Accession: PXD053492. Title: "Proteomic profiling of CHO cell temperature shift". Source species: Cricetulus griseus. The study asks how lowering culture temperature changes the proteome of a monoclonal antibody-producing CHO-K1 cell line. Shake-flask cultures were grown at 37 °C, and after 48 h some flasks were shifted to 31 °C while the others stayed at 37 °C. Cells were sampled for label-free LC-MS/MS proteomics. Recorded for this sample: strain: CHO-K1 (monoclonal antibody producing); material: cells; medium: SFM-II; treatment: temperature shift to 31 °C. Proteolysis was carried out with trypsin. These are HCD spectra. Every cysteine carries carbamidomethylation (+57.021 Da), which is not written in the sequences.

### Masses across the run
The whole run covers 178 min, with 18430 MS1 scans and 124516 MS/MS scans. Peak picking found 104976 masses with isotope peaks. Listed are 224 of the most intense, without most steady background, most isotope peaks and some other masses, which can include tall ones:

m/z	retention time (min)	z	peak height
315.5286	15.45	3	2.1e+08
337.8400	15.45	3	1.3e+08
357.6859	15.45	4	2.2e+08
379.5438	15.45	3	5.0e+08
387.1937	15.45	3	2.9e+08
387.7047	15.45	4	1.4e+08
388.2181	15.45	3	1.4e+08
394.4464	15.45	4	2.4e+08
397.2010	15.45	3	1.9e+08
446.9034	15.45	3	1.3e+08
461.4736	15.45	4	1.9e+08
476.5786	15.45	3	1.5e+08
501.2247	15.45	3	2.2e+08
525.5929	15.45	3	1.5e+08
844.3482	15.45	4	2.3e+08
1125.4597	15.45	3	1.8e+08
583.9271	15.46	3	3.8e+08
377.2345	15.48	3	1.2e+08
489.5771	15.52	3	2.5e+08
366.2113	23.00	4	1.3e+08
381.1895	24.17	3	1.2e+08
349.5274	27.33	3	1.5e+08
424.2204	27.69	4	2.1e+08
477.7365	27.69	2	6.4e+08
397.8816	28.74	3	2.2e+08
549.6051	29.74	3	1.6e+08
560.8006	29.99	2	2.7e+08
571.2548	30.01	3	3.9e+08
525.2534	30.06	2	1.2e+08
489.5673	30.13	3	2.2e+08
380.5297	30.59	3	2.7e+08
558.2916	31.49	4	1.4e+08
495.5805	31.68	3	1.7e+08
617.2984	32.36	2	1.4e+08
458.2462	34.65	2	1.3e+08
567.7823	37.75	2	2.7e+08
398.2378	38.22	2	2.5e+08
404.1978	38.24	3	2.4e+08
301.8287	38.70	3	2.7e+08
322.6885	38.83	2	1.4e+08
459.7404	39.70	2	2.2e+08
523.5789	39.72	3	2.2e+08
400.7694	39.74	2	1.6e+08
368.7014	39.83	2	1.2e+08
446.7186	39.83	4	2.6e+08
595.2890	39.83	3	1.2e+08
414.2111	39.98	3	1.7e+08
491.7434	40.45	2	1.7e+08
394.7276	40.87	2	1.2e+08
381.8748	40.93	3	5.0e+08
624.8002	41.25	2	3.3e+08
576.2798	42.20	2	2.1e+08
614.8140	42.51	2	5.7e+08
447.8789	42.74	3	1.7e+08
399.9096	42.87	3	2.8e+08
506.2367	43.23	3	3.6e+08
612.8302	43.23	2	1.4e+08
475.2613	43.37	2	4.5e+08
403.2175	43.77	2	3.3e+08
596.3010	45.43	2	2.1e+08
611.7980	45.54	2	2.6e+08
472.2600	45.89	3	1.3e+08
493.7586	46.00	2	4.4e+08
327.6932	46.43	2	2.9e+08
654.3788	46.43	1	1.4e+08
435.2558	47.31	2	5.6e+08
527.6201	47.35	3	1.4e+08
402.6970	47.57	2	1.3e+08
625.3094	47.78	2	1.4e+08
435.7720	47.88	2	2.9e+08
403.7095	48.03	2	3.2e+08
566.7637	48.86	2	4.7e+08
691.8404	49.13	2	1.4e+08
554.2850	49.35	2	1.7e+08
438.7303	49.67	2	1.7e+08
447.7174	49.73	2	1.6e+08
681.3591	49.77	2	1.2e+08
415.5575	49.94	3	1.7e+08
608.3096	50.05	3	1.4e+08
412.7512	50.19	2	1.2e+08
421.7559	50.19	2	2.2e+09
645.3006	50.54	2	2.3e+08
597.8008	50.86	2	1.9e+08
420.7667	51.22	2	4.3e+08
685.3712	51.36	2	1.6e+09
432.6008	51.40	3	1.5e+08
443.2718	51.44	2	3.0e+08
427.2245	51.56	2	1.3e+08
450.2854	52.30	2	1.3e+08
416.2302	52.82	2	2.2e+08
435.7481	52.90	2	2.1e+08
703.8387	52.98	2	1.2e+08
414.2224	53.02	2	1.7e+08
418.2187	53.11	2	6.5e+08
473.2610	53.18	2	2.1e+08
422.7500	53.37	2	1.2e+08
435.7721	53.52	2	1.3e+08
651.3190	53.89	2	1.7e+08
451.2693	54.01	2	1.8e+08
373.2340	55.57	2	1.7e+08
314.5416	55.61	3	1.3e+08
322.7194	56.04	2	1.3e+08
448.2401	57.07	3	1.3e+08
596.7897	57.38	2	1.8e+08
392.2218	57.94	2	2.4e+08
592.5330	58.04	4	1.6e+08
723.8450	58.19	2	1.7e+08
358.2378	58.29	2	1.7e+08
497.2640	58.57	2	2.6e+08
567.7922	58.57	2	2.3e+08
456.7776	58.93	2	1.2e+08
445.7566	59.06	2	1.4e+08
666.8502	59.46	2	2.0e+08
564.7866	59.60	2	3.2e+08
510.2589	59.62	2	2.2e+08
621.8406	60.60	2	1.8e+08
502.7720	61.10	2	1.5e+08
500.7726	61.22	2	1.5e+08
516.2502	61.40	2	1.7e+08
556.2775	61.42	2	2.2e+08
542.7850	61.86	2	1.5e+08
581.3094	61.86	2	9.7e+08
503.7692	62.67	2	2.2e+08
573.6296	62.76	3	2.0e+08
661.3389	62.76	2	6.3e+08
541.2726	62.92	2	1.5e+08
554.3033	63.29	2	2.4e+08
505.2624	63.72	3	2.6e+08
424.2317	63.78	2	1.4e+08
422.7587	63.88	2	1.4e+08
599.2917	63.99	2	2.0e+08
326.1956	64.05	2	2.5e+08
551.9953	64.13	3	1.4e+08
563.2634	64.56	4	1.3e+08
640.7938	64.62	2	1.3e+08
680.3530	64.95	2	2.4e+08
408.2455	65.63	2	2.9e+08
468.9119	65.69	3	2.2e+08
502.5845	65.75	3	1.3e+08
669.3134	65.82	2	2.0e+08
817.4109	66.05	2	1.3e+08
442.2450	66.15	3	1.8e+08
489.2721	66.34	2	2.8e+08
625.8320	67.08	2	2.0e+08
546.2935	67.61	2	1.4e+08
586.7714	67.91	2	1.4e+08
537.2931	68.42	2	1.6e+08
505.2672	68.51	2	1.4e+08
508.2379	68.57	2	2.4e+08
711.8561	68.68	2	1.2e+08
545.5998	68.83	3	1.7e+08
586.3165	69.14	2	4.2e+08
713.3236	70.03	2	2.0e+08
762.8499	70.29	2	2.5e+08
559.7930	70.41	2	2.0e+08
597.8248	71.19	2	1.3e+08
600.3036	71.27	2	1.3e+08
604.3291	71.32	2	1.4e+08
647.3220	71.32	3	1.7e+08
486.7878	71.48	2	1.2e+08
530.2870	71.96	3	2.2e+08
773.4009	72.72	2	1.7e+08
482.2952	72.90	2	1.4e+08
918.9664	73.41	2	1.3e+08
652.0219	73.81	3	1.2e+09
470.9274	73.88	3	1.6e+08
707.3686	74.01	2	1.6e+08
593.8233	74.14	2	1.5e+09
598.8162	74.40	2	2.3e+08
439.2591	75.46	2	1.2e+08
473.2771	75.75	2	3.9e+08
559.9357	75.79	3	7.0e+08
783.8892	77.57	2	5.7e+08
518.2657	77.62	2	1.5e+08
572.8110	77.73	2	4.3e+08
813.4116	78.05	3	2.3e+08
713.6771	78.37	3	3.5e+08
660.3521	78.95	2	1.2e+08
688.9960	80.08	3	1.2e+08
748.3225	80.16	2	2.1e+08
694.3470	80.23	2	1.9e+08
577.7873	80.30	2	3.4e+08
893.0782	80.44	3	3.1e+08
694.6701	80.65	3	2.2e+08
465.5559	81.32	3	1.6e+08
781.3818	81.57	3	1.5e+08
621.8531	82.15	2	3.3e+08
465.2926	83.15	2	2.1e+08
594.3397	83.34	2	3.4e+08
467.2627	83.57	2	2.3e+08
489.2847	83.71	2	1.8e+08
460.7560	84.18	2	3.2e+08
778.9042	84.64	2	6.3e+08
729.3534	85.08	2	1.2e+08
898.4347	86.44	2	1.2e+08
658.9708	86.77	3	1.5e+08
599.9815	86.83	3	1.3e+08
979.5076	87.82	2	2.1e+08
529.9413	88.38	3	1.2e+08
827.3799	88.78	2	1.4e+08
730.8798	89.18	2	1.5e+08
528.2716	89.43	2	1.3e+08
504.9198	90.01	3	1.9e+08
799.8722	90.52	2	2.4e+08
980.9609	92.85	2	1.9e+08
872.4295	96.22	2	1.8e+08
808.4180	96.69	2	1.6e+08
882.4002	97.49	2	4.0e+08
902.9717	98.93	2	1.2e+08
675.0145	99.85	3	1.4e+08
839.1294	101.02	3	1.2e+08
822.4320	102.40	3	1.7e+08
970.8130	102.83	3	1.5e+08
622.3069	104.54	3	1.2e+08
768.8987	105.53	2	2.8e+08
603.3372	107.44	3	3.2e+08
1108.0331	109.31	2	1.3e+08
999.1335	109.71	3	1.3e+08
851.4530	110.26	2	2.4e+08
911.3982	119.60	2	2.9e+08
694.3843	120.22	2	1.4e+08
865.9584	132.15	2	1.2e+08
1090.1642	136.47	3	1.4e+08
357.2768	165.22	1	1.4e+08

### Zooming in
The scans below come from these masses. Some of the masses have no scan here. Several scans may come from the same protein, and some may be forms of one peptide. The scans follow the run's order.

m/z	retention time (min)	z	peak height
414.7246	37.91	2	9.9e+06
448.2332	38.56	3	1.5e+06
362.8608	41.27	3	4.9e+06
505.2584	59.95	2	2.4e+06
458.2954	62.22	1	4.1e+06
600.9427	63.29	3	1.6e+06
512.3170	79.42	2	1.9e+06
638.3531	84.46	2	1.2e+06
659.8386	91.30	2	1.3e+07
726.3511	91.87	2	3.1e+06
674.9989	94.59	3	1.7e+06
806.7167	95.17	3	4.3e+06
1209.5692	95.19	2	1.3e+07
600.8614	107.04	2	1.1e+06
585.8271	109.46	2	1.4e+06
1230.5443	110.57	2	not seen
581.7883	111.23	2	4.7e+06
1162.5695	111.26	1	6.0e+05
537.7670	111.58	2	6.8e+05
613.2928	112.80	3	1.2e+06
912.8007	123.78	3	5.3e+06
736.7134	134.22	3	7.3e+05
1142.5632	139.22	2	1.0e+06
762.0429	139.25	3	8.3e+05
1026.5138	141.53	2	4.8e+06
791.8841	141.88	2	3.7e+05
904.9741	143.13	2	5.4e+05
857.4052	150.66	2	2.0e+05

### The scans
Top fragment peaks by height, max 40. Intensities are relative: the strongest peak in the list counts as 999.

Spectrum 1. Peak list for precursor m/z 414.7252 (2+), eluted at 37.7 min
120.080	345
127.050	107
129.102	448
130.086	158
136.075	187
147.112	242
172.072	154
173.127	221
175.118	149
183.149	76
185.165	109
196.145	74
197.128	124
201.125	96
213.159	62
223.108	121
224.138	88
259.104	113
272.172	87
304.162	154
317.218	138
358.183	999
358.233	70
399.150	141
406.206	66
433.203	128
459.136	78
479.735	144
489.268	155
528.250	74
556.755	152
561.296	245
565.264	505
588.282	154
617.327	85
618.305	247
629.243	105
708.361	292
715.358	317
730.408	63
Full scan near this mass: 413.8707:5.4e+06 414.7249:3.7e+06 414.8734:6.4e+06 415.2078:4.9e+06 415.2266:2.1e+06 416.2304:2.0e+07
Plausible peptides:
* LPEGDLGK [99%]
From: Eukaryotic translation initiation factor 5A (Eif5a, A0A8C2MWQ9)
Peak assignments:
129.102 y1-18
130.086 y1-17
147.112 y1
183.149 a2
317.218 y3
358.183 y7^2
399.150 PEGD internal
489.268 y5
618.305 y6
715.358 y7

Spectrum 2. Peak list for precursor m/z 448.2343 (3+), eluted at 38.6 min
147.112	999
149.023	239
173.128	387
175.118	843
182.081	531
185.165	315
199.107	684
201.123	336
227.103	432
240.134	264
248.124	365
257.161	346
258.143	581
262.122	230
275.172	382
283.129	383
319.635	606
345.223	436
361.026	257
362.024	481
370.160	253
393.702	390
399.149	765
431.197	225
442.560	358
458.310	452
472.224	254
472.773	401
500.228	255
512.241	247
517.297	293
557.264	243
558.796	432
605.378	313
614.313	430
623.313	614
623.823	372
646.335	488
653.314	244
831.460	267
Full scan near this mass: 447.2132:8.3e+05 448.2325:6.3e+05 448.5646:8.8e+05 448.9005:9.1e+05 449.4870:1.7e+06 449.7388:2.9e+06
Plausible peptides:
* PEGDLGKEIEQK [99%]
From: Eukaryotic translation initiation factor 5A (Eif5a, A0A8C2MWQ9)
Peak assignments:
147.112 y1
199.107 a2
227.103 b2
257.161 y2-18
258.143 y2-17
275.172 y2
399.149 b4
442.560 precursor-17^3
472.773 y8^2
512.241 b5
517.297 y4
558.796 y10^2
614.313 y11-18^2
623.313 y11^2
646.335 y5
831.460 y7

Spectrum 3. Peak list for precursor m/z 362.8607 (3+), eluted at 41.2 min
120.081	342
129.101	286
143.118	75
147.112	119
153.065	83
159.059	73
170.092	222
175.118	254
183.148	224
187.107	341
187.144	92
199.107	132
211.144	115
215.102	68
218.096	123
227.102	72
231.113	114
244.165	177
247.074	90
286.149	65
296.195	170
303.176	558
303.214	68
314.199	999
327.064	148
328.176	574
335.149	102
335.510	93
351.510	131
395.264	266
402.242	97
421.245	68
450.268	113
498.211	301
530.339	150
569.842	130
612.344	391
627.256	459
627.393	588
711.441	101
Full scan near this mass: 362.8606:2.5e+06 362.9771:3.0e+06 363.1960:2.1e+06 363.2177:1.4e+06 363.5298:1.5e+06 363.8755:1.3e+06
Plausible peptides:
* NMDVPNIKR [99%]
From: Eukaryotic translation initiation factor 5A (Eif5a, A0A8C2MWQ9)
Peak assignments:
175.118 y1
218.096 a2
303.214 y2
314.199 y5^2
421.245 y7^2
530.339 y4
627.393 y5

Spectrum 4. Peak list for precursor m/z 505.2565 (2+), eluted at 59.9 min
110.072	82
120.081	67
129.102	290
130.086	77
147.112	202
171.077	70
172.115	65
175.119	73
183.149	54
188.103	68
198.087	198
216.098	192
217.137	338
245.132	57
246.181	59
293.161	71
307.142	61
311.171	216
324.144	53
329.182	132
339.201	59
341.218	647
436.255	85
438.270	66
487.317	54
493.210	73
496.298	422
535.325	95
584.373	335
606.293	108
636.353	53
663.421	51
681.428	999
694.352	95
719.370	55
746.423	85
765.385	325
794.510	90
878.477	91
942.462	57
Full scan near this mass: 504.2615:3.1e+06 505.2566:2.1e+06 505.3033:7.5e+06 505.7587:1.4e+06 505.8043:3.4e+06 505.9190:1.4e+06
Plausible peptides:
* MLAENLYR [98%]
From: Torsin-3A (Tor3a, A0A9J7G3X0)
Peak assignments:
175.119 y1
217.137 a2
245.132 b2
694.352 y5
765.385 y6
878.477 y7
Likely also present: QSLPPGLAVK, charge 2, m/z 505.30; its peaks: y1 147.112, b2 216.098, y2 246.181, b3 329.182, y6 584.373, y7 681.428, y8 794.510

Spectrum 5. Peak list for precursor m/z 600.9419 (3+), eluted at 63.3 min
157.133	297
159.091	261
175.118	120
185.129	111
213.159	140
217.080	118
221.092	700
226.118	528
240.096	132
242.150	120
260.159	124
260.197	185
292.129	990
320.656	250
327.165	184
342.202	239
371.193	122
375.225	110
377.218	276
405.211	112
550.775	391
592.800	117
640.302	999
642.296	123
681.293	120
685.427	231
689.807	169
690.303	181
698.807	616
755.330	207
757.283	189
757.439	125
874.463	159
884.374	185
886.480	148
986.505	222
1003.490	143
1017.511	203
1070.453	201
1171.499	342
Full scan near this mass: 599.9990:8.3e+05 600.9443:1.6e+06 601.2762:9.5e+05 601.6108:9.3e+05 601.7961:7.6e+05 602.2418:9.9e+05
Plausible peptides:
* YGAIPQTWEDPGHSDK [99%]
From: inorganic diphosphatase (Ppa1, A0A9J7EWB5)
Peak assignments:
157.133 AI-28 internal
159.091 imm(W)
185.129 AI internal
221.092 b2
226.118 PQ internal
242.150 GAI internal
292.129 b3
320.656 y6^2
327.165 PQT internal
377.218 a4
405.211 b4
640.302 y6
689.807 y12-18^2
690.303 y12-17^2
698.807 y12^2
755.330 y7
884.374 y8
1070.453 y9
1171.499 y10

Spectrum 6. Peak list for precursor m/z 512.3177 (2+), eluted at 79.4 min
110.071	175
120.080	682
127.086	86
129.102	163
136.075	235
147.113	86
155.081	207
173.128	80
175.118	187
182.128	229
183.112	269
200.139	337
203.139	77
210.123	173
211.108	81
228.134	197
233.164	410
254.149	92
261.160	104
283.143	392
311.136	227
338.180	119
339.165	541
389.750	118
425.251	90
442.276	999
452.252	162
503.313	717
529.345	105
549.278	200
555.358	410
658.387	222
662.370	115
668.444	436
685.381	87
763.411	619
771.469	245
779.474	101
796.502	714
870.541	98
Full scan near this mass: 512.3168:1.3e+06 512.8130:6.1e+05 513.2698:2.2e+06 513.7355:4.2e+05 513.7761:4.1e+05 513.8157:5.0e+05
Plausible peptides:
* QVQLLPGLR [99%]
From: Nucleotide exchange factor SIL1 (Sil1, A0A9J7FE92)
Peak assignments:
175.118 y1
200.139 a2
210.123 b2-18
211.108 b2-17
228.134 b2
338.180 b3-18
339.165 b3-17
425.251 y4-17
442.276 y4
452.252 b4-17
503.313 precursor-18^2
555.358 y5
668.444 y6
779.474 y7-17
796.502 y7
Likely also present: GPVLEALVAR, charge 2, m/z 512.81; its peaks: b2 155.081, b3 254.149, y5 529.345, y6 658.387, y7 771.469, y8 870.541

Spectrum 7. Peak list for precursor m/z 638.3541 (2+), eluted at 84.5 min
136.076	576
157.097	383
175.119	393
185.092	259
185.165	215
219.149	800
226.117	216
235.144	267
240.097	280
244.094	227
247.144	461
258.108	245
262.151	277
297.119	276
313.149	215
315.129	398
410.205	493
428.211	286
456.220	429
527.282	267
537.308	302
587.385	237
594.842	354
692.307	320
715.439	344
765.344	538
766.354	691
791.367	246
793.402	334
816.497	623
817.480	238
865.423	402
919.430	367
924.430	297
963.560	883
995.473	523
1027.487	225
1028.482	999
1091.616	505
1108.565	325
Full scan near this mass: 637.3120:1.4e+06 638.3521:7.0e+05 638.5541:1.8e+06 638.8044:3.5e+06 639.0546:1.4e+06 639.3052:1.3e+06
Plausible peptides:
* SPQFTQLLVSR [99%]
From: Peflin (Pef1, A0A9J7FEH8)
Peak assignments:
157.097 a2
175.119 y1
185.092 b2
262.151 y2
313.149 b3
537.308 y9-18^2
587.385 y5
594.842 y10^2
715.439 y6
816.497 y7
963.560 y8
1091.616 y9

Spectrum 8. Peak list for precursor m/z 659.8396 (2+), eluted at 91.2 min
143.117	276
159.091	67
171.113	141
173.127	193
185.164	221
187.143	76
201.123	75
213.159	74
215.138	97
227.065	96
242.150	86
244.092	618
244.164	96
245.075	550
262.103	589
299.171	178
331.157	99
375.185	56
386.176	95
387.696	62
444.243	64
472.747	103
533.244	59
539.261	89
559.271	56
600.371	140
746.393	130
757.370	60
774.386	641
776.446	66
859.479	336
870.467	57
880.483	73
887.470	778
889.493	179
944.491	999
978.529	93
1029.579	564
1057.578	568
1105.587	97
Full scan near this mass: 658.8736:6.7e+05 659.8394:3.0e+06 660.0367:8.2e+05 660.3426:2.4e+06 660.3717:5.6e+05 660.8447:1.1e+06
Plausible peptides:
* RNDFQLIGIQD [99%]
From: Eukaryotic translation initiation factor 5A (Eif5a, A0A8C2MWQ9)
Peak assignments:
143.117 IG-28 internal
171.113 IG internal
242.150 QL internal
244.092 y2-18
245.075 y2-17
262.103 y2
299.171 GIQ internal
331.157 b5^2
375.185 y3
386.176 b3
387.696 b6^2
444.243 b7^2
472.747 b8^2
533.244 b4
746.393 a6
774.386 b6
859.479 a7
887.470 b7
944.491 b8
1029.579 a9
1057.578 b9

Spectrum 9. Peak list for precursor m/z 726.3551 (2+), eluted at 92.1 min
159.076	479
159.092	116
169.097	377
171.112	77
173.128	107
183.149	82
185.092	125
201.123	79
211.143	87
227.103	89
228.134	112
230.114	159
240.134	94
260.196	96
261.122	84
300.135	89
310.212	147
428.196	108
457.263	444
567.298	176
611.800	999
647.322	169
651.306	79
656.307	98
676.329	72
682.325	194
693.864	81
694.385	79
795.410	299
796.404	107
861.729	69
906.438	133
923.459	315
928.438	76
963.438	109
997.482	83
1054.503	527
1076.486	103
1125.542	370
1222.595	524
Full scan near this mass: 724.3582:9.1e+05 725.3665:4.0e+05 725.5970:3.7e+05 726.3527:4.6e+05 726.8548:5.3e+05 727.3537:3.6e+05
Plausible peptides:
* SAAPAMQLDCFIK [99%]
From: Peflin (Pef1, A0A9J7FEH8)
Peak assignments:
159.076 b2
169.097 AP internal
230.114 b3
240.134 AAP internal
260.196 y2
300.135 PAM internal
428.196 PAMQ internal
567.298 y4
611.800 y10^2
647.322 y11^2
656.307 PAMQLD internal
682.325 y5
795.410 y6
906.438 y7-17
923.459 y7
1054.503 y8
1125.542 y9
1222.595 y10

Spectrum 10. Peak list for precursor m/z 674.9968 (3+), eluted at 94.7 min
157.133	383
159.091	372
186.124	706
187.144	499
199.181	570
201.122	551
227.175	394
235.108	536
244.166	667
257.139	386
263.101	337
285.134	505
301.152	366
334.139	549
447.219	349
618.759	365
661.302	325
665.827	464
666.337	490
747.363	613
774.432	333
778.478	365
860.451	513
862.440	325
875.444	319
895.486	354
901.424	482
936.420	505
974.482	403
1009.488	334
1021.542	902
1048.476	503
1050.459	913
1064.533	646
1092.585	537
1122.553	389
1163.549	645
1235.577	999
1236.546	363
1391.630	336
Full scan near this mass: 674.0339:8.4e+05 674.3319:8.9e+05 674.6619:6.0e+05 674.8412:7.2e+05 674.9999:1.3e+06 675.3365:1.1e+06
Plausible peptides:
* GKDFAIDIINSTHDYWK [90%]
From: inorganic diphosphatase (Ppa1, A0A9J7EWB5)
Peak assignments:
159.091 imm(W)
186.124 b2
301.152 b3
334.139 DFA internal
747.363 b7
860.451 b8
936.420 y7
974.482 y16-18^2
1050.459 y8
1163.549 y9

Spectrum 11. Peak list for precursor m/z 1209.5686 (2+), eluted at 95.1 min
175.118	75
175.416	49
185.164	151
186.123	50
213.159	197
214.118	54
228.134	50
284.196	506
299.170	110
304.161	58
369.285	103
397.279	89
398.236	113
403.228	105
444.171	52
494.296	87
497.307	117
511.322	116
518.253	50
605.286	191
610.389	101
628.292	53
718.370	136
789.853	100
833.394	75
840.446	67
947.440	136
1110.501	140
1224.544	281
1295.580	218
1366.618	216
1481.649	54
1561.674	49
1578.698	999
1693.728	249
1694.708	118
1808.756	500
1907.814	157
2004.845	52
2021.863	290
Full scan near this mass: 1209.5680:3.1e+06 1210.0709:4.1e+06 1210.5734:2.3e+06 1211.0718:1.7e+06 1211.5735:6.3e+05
Plausible peptides:
* VIAINVDDPDAANYNDISDVER [99%]
From: inorganic diphosphatase (Ppa1, A0A9J7EWB5)
Peak assignments:
175.118 y1
185.164 a2
186.123 NV-28 internal
213.159 b2
214.118 NV internal
228.134 IN internal
284.196 b3
299.170 AIN internal
304.161 y2
369.285 a4
397.279 b4
398.236 AINV internal
403.228 y3
444.171 NVDD internal
494.296 b5-17
511.322 b5
518.253 y4
605.286 y5
610.389 b6
718.370 y6
789.853 y14^2
833.394 y7
840.446 b8
947.440 y8
1110.501 y9
1224.544 y10
1295.580 y11
1366.618 y12
1481.649 y13
1561.674 y14-17
1578.698 y14
1693.728 y15
1808.756 y16
1907.814 y17
2004.845 y18-17
2021.863 y18

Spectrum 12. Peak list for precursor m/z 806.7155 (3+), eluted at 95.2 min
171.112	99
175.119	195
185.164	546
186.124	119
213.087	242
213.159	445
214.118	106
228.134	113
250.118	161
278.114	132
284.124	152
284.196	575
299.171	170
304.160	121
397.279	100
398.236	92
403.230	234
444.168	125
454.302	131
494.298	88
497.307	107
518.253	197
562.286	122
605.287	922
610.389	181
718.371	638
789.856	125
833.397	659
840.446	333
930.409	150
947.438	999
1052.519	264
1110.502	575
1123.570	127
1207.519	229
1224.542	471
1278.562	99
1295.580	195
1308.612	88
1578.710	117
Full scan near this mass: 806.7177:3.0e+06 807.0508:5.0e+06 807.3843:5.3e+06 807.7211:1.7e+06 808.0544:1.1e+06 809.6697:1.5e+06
Same neutral mass as scan 11, in a different charge state and at about the same time. Shared peaks include that scan's y6, y7, y8, y9, y10, y11, y14 and y14^2.
Plausible peptides:
* VIAINVDDPDAANYNDISDVER [99%]
From: inorganic diphosphatase (Ppa1, A0A9J7EWB5)
Peak assignments:
175.119 y1
185.164 a2
186.124 NV-28 internal
213.087 DP internal
213.159 b2
214.118 NV internal
228.134 IN internal
250.118 NY-28 internal
278.114 NY internal
284.124 PDA internal
284.196 b3
299.171 AIN internal
304.160 y2
397.279 b4
398.236 AINV internal
403.230 y3
444.168 NVDD internal
494.298 b5-17
518.253 y4
605.287 y5
610.389 b6
718.371 y6
789.856 y14^2
833.397 y7
840.446 b8
930.409 y8-17
947.438 y8
1052.519 b10
1110.502 y9
1123.570 b11
1207.519 y10-17
1224.542 y10
1278.562 y11-17
1295.580 y11
1578.710 y14

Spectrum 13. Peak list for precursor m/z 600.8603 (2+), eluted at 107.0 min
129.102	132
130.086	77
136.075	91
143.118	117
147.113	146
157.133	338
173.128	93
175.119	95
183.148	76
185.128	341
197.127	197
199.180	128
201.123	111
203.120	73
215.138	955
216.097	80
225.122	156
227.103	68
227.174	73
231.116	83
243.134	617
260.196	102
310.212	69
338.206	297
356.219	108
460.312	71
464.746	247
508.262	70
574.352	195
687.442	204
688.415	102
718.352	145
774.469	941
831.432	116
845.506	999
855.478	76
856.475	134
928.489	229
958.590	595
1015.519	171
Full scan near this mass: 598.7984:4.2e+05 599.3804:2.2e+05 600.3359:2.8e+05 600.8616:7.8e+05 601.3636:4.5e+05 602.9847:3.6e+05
Plausible peptides:
* ELLASINSLLK [99%]
From: Nucleotide exchange factor SIL1 (Sil1, A0A9J7FE92)
Peak assignments:
129.102 y1-18
130.086 y1-17
147.113 y1
173.128 SI-28 internal
199.180 LL-28 internal
201.123 SI internal
215.138 a2
225.122 b2-18
227.174 LL internal
243.134 b2
260.196 y2
338.206 b3-18
356.219 b3
460.312 y4
574.352 y5
687.442 y6
774.469 y7
845.506 y8
958.590 y9
Likely also present: ALSPLEDWLR, charge 2, m/z 600.32; its peaks: y1 175.119, b2 185.128, y5 718.352, y6 831.432, y7 928.489, y8 1015.519

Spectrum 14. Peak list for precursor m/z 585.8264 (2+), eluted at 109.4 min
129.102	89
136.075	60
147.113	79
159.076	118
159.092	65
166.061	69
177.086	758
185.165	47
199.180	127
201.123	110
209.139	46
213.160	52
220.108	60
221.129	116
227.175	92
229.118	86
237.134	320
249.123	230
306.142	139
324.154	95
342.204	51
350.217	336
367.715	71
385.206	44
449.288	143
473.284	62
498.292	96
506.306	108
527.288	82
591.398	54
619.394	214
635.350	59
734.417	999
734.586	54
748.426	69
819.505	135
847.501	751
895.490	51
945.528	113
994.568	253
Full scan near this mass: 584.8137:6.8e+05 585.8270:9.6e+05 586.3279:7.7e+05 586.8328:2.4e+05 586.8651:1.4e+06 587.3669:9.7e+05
Plausible peptides:
* VHLVGIDIFTG [99%]
From: Eukaryotic translation initiation factor 5A (Eif5a, A0A8C2MWQ9)
Peak assignments:
159.076 y2-18
177.086 y2
185.165 LV-28 internal
201.123 ID-28 internal
209.139 a2
213.160 LV internal
221.129 FT-28 internal
229.118 ID internal
237.134 b2
249.123 FT internal
306.142 y3-18
324.154 y3
350.217 b3
367.715 b7^2
385.206 VGID internal
449.288 b4
506.306 b5
527.288 y10-18^2
591.398 a6
619.394 b6
734.417 b7
819.505 a8
847.501 b8
994.568 b9

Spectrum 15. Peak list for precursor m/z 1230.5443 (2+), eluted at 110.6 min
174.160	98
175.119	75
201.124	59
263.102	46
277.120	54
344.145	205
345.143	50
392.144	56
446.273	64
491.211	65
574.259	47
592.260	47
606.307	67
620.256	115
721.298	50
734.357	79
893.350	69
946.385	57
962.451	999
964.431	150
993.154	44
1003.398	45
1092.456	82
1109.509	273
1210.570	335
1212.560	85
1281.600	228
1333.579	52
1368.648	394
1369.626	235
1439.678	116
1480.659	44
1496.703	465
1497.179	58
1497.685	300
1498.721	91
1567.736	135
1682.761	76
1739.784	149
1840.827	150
Plausible peptides:
* DLDFETGDAGASATFPMQCSALR [99%]
From: Eukaryotic translation initiation factor 5A (Eif5a, A0A8C2MWQ9)
Peak assignments:
175.119 y1
201.124 a2
263.102 DF internal
277.120 FE internal
344.145 b3
345.143 TGDA internal
392.144 DFE internal
446.273 y4
491.211 b4
592.260 a5
606.307 y5
620.256 b5
721.298 b6
734.357 y6
893.350 b8
946.385 b9-18
962.451 y8
1003.398 b10-18
1092.456 b11
1109.509 y9
1210.570 y10
1281.600 y11
1368.648 y12
1439.678 y13
1496.703 y14
1567.736 y15
1682.761 y16
1739.784 y17
1840.827 y18

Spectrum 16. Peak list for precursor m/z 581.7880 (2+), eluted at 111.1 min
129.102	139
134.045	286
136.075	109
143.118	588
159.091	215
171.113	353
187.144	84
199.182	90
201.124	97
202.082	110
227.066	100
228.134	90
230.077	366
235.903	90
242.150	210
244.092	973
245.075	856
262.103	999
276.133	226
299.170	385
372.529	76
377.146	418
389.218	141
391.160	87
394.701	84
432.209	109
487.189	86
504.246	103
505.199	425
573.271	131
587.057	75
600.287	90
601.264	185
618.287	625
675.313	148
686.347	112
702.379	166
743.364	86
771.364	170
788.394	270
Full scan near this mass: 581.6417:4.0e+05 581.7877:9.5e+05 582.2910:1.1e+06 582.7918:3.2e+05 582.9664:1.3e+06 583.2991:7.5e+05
Compared with scan 8, the neutral mass is about 156.10 Da lighter. Recurring here: scan 8's y2. Shifted by that mass: scan 8's b3 to 230.077 (b2 here), b4 to 377.146 (b3 here), b6 to 618.287 (b5 here), b8 to 788.394 (b7 here).
Plausible peptides:
* NDFQLIGIQD [99%]
From: Eukaryotic translation initiation factor 5A (Eif5a, A0A8C2MWQ9)
Peak assignments:
134.045 y1
143.118 IG-28 internal
171.113 IG internal
202.082 a2
230.077 b2
242.150 QL internal
244.092 y2-18
245.075 y2-17
262.103 y2
276.133 FQ internal
299.170 GIQ internal
377.146 b3
389.218 FQL internal
391.160 DFQ internal
432.209 y4
487.189 b4-18
504.246 DFQL internal
505.199 b4
573.271 precursor-17^2
601.264 b5-17
618.287 b5
771.364 b7-17
788.394 b7

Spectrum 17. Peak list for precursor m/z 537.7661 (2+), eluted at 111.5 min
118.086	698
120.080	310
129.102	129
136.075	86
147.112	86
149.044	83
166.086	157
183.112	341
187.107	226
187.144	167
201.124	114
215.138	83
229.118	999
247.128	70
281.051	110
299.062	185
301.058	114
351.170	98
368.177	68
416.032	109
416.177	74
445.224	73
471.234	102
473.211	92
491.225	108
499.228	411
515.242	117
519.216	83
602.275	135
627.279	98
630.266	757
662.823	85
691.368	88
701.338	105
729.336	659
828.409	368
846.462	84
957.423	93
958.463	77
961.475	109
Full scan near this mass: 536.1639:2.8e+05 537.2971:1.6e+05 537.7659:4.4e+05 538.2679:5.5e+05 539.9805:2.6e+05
Plausible peptides:
* DVFHMVVEV [99%]
From: inorganic diphosphatase (Ppa1, A0A9J7EWB5)
Peak assignments:
118.086 y1
120.080 imm(F)
187.107 a2
229.118 y2-18
247.128 y2
416.177 FHM internal
471.234 a4
499.228 b4
515.242 VFHM internal
602.275 a5
630.266 b5
701.338 a6
729.336 b6
828.409 b7

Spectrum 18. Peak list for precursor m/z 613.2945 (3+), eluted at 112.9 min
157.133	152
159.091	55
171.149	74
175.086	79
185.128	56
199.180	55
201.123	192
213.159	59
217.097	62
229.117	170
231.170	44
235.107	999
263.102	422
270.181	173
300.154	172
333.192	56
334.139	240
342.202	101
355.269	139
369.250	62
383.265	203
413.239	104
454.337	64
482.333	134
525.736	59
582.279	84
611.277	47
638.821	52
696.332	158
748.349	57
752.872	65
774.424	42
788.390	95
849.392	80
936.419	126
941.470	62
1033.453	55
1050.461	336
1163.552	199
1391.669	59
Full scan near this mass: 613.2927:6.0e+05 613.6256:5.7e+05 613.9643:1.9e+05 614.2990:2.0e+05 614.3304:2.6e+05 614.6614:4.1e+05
Against scan 10, the neutral mass is about 185.11 Da lighter. The peaks in common include scan 10's y7, y8 and y9.
Plausible peptides:
* DFAIDIINSTHDYWK [99%]
From: inorganic diphosphatase (Ppa1, A0A9J7EWB5)
Peak assignments:
157.133 AI-28 internal
159.091 imm(W)
185.128 AI internal
201.123 ID-28 internal
229.117 ID internal
235.107 a2
263.102 b2
300.154 AID internal
333.192 y2
334.139 b3
342.202 IDI internal
413.239 AIDI internal
525.736 y8^2
582.279 y9^2
611.277 y4
638.821 y10^2
696.332 y11^2
748.349 y5
752.872 y12^2
788.390 y13^2
849.392 y6
936.419 y7
1033.453 y8-17
1050.461 y8
1163.552 y9
1391.669 y11

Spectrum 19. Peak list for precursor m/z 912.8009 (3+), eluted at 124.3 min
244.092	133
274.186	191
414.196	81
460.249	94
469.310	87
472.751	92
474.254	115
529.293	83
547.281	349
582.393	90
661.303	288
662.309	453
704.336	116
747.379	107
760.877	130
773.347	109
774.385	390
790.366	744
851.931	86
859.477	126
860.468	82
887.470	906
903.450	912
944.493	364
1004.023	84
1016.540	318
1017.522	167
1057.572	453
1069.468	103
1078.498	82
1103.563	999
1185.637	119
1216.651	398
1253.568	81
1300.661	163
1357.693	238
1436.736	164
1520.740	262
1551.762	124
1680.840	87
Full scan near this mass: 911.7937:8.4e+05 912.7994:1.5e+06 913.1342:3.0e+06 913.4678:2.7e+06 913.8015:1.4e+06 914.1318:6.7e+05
Relative to scan 8, this peptide measures about 1417.72 Da heavier. Shared peaks include scan 8's b6, b7, b8, b8^2 and b9.
Plausible peptides:
* RNDFQLIGIQDGYLSLLQDSGEVR [99%]
From: Eukaryotic translation initiation factor 5A (Eif5a, A0A8C2MWQ9)
Peak assignments:
244.092 QD internal
274.186 y2
414.196 GIQD internal
460.249 y4
472.751 b8^2
529.293 b9^2
547.281 y5
661.303 b5
662.309 y6
760.877 b13^2
773.347 y7-17
774.385 b6
790.366 y7
851.931 b15-18^2
859.477 a7
887.470 b7
903.450 y8
944.493 b8
1016.540 y9
1057.572 b9
1103.563 y10
1185.637 b10
1216.651 y11
1300.661 b11
1357.693 b12
1436.736 y13
1520.740 b13
1551.762 y14

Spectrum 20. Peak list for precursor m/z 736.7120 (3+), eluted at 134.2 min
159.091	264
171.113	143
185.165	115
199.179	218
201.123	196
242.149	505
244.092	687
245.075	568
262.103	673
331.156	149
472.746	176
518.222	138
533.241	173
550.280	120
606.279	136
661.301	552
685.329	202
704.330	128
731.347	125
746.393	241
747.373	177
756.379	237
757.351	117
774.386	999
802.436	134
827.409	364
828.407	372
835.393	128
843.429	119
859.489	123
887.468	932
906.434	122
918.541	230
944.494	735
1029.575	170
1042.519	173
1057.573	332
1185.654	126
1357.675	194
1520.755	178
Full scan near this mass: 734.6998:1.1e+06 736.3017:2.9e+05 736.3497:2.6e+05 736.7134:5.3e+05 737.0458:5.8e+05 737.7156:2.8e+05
Compared with scan 19, this peptide measures about 528.27 Da lighter. Recurring here: that scan's b6, b7, b8, b8^2, b9, b10, b12 and b13. Shifted by that mass: scan 19's y7 to 262.103 (y2 here).
Plausible peptides:
* RNDFQLIGIQDGYLSLLQD [99%]
From: Eukaryotic translation initiation factor 5A (Eif5a, A0A8C2MWQ9)
Peak assignments:
171.113 IG internal
201.123 LS internal
242.149 QL internal
244.092 y2-18
245.075 y2-17
262.103 y2
331.156 b5^2
472.746 b8^2
533.241 b4
661.301 b5
746.393 a6
756.379 b6-18
757.351 b6-17
774.386 b6
887.468 b7
944.494 b8
1029.575 a9
1057.573 b9
1185.654 b10
1357.675 b12
1520.755 b13

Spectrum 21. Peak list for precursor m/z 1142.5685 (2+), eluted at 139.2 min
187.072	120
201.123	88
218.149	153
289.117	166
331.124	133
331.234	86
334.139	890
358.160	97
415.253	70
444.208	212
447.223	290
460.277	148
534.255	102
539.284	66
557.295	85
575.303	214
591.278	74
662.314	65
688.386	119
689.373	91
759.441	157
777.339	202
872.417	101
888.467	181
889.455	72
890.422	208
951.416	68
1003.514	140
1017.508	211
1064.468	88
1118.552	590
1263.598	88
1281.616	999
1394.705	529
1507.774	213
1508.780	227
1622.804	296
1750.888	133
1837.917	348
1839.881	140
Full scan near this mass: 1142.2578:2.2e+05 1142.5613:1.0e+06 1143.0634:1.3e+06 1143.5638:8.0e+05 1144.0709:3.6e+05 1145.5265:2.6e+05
Plausible peptides:
* DAFLSQDLLYTEEALDEIAK [90%]
From: Torsin-3A (Tor3a, A0A9J7G3X0)
Peak assignments:
187.072 b2
201.123 y2-17
218.149 y2
331.124 SQD internal
331.234 y3
334.139 b3
358.160 LDE internal
444.208 LSQD internal
447.223 b4
460.277 y4
534.255 b5
557.295 y5-18
575.303 y5
662.314 b6
688.386 y6
777.339 b7
872.417 b8-18
888.467 y8
890.422 b8
1003.514 b9
1017.508 y9
1118.552 y10
1263.598 y11-18
1281.616 y11
1394.705 y12
1507.774 y13
1508.780 y13 M+1
1622.804 y14
1750.888 y15
1837.917 y16

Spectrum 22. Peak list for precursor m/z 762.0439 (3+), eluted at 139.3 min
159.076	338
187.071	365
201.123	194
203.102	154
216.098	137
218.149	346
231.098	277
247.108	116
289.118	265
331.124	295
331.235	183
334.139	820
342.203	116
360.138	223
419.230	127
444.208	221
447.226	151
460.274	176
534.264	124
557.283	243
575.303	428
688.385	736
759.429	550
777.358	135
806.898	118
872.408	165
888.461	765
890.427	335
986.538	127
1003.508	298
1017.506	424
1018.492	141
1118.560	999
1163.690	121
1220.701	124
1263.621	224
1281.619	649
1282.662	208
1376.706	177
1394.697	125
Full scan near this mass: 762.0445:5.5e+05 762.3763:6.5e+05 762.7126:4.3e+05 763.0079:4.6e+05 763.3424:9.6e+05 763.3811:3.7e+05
Same neutral mass as scan 21, in a different charge state and at about the same time. Shared peaks include scan 21's y4, y5, y6, y8, y9, y10, y11 and y12.
Plausible peptides:
* DAFLSQDLLYTEEALDEIAK [99%]
From: Torsin-3A (Tor3a, A0A9J7G3X0)
Peak assignments:
159.076 a2
187.071 b2
201.123 y2-17
203.102 TE-28 internal
216.098 SQ internal
218.149 y2
231.098 TE internal
331.124 SQD internal
331.235 y3
334.139 b3
342.203 DLL internal
360.138 TEE internal
419.230 a4
444.208 LSQD internal
447.226 b4
460.274 y4
534.264 b5
557.283 y5-18
575.303 y5
688.385 y6
759.429 y7
872.408 b8-18
888.461 y8
890.427 b8
1003.508 b9
1017.506 y9
1118.560 y10
1263.621 y11-18
1281.619 y11
1376.706 y12-18
1394.697 y12

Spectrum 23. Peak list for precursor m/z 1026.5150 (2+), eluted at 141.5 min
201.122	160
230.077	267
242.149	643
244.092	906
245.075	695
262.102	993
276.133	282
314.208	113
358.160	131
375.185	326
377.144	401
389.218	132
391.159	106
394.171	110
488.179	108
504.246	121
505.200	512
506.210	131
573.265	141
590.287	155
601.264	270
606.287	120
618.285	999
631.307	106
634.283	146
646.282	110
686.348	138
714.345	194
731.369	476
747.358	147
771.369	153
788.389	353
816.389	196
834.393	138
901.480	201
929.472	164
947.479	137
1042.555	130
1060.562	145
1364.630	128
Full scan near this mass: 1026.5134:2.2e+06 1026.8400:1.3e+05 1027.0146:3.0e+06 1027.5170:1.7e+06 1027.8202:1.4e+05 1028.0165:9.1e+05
Compared with scan 20, the neutral mass is about 156.10 Da lighter. The peaks in common include scan 20's y2. Shifted by that mass: that scan's b4 to 377.144 (b3 here), b5 to 505.200 (b4 here), b6 to 618.285 (b5 here), b7 to 731.369 (b6 here), b8 to 788.389 (b7 here).
Plausible peptides:
* NDFQLIGIQDGYLSLLQD [99%]
From: Eukaryotic translation initiation factor 5A (Eif5a, A0A8C2MWQ9)
Peak assignments:
201.122 LS internal
230.077 b2
242.149 QL internal
244.092 y2-18
245.075 y2-17
262.102 y2
276.133 FQ internal
314.208 LSL internal
358.160 y3-17
375.185 y3
377.144 b3
389.218 FQL internal
391.159 DFQ internal
488.179 b4-17
504.246 DFQL internal
505.200 b4
590.287 a5
601.264 b5-17
618.285 b5
714.345 b6-17
731.369 b6
771.369 b7-17
788.389 b7
901.480 b8

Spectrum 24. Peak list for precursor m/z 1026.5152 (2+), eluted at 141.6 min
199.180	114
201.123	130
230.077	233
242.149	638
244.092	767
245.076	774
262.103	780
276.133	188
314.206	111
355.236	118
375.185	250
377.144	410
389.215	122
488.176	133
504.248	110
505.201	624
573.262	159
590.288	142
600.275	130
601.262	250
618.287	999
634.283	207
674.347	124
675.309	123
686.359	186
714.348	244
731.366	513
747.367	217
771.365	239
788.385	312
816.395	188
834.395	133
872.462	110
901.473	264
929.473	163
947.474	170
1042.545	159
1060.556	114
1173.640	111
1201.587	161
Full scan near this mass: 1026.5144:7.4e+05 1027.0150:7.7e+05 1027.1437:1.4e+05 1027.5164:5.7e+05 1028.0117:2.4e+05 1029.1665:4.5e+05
Same precursor as scan 23 and at about the same time. The peaks in common include scan 23's b3, b4, b5, b6, b7, b8, y2 and y3.
Plausible peptides:
* NDFQLIGIQDGYLSLLQD [99%]
From: Eukaryotic translation initiation factor 5A (Eif5a, A0A8C2MWQ9)
Peak assignments:
201.123 LS internal
230.077 b2
242.149 QL internal
244.092 y2-18
245.076 y2-17
262.103 y2
276.133 FQ internal
314.206 LSL internal
355.236 QLI internal
375.185 y3
377.144 b3
389.215 FQL internal
488.176 b4-17
505.201 b4
590.288 a5
600.275 b5-18
601.262 b5-17
618.287 b5
714.348 b6-17
731.366 b6
771.365 b7-17
788.385 b7
901.473 b8
1201.587 b11

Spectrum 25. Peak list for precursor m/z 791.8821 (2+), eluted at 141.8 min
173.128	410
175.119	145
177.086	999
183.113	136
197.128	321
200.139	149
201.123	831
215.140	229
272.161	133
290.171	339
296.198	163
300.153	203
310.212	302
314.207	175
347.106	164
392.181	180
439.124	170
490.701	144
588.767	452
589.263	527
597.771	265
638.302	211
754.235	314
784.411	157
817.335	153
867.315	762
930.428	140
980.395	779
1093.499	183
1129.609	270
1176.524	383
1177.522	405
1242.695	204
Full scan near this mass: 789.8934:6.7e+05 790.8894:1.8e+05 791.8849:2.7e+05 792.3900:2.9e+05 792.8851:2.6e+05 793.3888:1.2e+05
Plausible peptides:
* YDCGEEILITVLSA [99%]
From: Eukaryotic translation initiation factor 5A (Eif5a, A0A8C2MWQ9)
Peak assignments:
177.086 y2
272.161 y3-18
290.171 y3
296.198 ITV-18 internal
314.207 ITV internal
439.124 b3
754.235 b6
867.315 b7
980.395 b8
1093.499 b9
1176.524 b10-18
1177.522 b10-18 M+1

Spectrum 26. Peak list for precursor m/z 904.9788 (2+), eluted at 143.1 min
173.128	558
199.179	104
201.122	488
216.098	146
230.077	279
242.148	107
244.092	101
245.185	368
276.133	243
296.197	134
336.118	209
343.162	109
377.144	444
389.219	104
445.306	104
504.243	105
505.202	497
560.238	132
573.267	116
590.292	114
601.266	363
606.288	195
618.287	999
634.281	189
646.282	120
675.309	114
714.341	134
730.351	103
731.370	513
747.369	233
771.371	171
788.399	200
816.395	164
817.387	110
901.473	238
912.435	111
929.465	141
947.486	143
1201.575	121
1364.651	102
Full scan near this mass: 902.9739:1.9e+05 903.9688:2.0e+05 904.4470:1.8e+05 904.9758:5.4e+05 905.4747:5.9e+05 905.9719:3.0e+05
Relative to scan 23, this peptide measures about 243.07 Da lighter. The peaks in common include scan 23's b2, b3, b4, b5, b6, b7 and b8.
Plausible peptides:
* NDFQLIGIQDGYLSLL [90%]
From: Eukaryotic translation initiation factor 5A (Eif5a, A0A8C2MWQ9)
Peak assignments:
173.128 LS-28 internal
201.122 LS internal
216.098 QD-28 internal
230.077 b2
242.148 QL internal
244.092 QD internal
245.185 y2
276.133 FQ internal
336.118 DGY internal
377.144 b3
389.219 FQL internal
445.306 y4
504.243 DFQL internal
505.202 b4
590.292 a5
601.266 b5-17
618.287 b5
714.341 b6-17
731.370 b6
771.371 b7-17
788.399 b7
901.473 b8
1201.575 b11
1364.651 b12

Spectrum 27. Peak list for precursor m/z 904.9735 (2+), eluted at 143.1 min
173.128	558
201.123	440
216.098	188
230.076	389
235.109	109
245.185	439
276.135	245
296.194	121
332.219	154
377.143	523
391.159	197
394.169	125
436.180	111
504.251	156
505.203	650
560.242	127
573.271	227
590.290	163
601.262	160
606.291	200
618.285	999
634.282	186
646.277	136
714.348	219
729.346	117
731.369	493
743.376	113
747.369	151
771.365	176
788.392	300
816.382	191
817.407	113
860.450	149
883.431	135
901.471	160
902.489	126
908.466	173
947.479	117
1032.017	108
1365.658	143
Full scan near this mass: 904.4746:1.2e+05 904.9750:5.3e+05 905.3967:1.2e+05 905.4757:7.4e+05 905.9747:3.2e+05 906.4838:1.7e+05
Same precursor as scan 26 and at about the same time. Recurring here: scan 26's b2, b3, b4, b5, b6, b7, b8 and y2.
Plausible peptides:
* NDFQLIGIQDGYLSLL [99%]
From: Eukaryotic translation initiation factor 5A (Eif5a, A0A8C2MWQ9)
Peak assignments:
173.128 LS-28 internal
201.123 LS internal
230.076 b2
245.185 y2
276.135 FQ internal
332.219 y3
377.143 b3
391.159 DFQ internal
505.203 b4
590.290 a5
601.262 b5-17
618.285 b5
714.348 b6-17
731.369 b6
771.365 b7-17
788.392 b7
901.471 b8
908.466 y8

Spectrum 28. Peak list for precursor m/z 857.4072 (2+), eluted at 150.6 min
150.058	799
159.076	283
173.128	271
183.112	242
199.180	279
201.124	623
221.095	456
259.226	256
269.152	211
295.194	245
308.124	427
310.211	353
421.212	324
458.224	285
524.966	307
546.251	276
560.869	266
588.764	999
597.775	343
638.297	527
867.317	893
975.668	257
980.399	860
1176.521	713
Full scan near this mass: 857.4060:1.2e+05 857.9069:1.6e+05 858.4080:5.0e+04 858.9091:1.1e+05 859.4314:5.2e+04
Against scan 25, this peptide measures about 131.05 Da heavier. Shared peaks include scan 25's b7 and b8. Shifted by that mass: that scan's y3 to 421.212 (y4 here).
Plausible peptides:
* YDCGEEILITVLSAM [90%]
From: Eukaryotic translation initiation factor 5A (Eif5a, A0A8C2MWQ9)
Peak assignments:
150.058 y1
159.076 SA internal
173.128 TV-28 internal
183.112 TV-18 internal
201.124 TV internal
221.095 y2
308.124 y3
421.212 y4
867.317 b7
980.399 b8
1176.521 b10-18

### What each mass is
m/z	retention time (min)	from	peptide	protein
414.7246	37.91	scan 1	LPEGDLGK	Eif5a
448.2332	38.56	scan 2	PEGDLGKEIEQK	Eif5a
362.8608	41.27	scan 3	NMDVPNIKR	Eif5a
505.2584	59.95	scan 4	MLAENLYR	Tor3a
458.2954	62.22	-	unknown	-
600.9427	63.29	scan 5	YGAIPQTWEDPGHSDK	Ppa1
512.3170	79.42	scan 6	QVQLLPGLR	Sil1
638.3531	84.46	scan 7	SPQFTQLLVSR	Pef1
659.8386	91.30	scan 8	RNDFQLIGIQD	Eif5a
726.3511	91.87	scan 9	SAAPAMQLDCFIK	Pef1
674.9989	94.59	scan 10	GKDFAIDIINSTHDYWK	Ppa1
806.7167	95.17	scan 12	VIAINVDDPDAANYNDISDVER	Ppa1
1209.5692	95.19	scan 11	VIAINVDDPDAANYNDISDVER	Ppa1
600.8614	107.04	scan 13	ELLASINSLLK	Sil1
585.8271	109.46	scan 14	VHLVGIDIFTG	Eif5a
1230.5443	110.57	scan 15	DLDFETGDAGASATFPMQCSALR	Eif5a
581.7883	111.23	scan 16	NDFQLIGIQD	Eif5a
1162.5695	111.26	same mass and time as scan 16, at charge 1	NDFQLIGIQD	Eif5a
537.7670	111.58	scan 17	DVFHMVVEV	Ppa1
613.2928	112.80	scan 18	DFAIDIINSTHDYWK	Ppa1
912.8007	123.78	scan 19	RNDFQLIGIQDGYLSLLQDSGEVR	Eif5a
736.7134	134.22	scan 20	RNDFQLIGIQDGYLSLLQD	Eif5a
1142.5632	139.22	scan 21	DAFLSQDLLYTEEALDEIAK	Tor3a
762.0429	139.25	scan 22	DAFLSQDLLYTEEALDEIAK	Tor3a
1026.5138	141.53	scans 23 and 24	NDFQLIGIQDGYLSLLQD	Eif5a
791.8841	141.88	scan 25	YDCGEEILITVLSA	Eif5a
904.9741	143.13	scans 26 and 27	NDFQLIGIQDGYLSLL	Eif5a
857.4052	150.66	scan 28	YDCGEEILITVLSAM	Eif5a

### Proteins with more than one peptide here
- Scans 1, 2, 3, 8, 14, 15, 16, 19, 20, 23, 24, 25, 26, 27 and 28: 13 peptides of Eukaryotic translation initiation factor 5A (Eif5a, A0A8C2MWQ9). These scans cover residues 4-26, 56-66, 78-109 and 114-141 of its 154 residues.
- Scans 4, 21 and 22: 2 peptides of Torsin-3A (Tor3a, A0A9J7G3X0). These scans cover residues 207-214 and 377-396 of its 425 residues.
- Scans 5, 10, 11, 12, 17 and 18: 5 peptides of inorganic diphosphatase (Ppa1, A0A9J7EWB5). These scans cover residues 42-50, 94-109, 156-177 and 212-228 of its 289 residues.
- Scans 6 and 13: 2 peptides of Nucleotide exchange factor SIL1 (Sil1, A0A9J7FE92). These scans cover residues 420-428 and 502-512 of its 515 residues.
- Scans 7 and 9: 2 peptides of Peflin (Pef1, A0A9J7FEH8). These scans cover residues 226-236 and 241-253 of its 292 residues.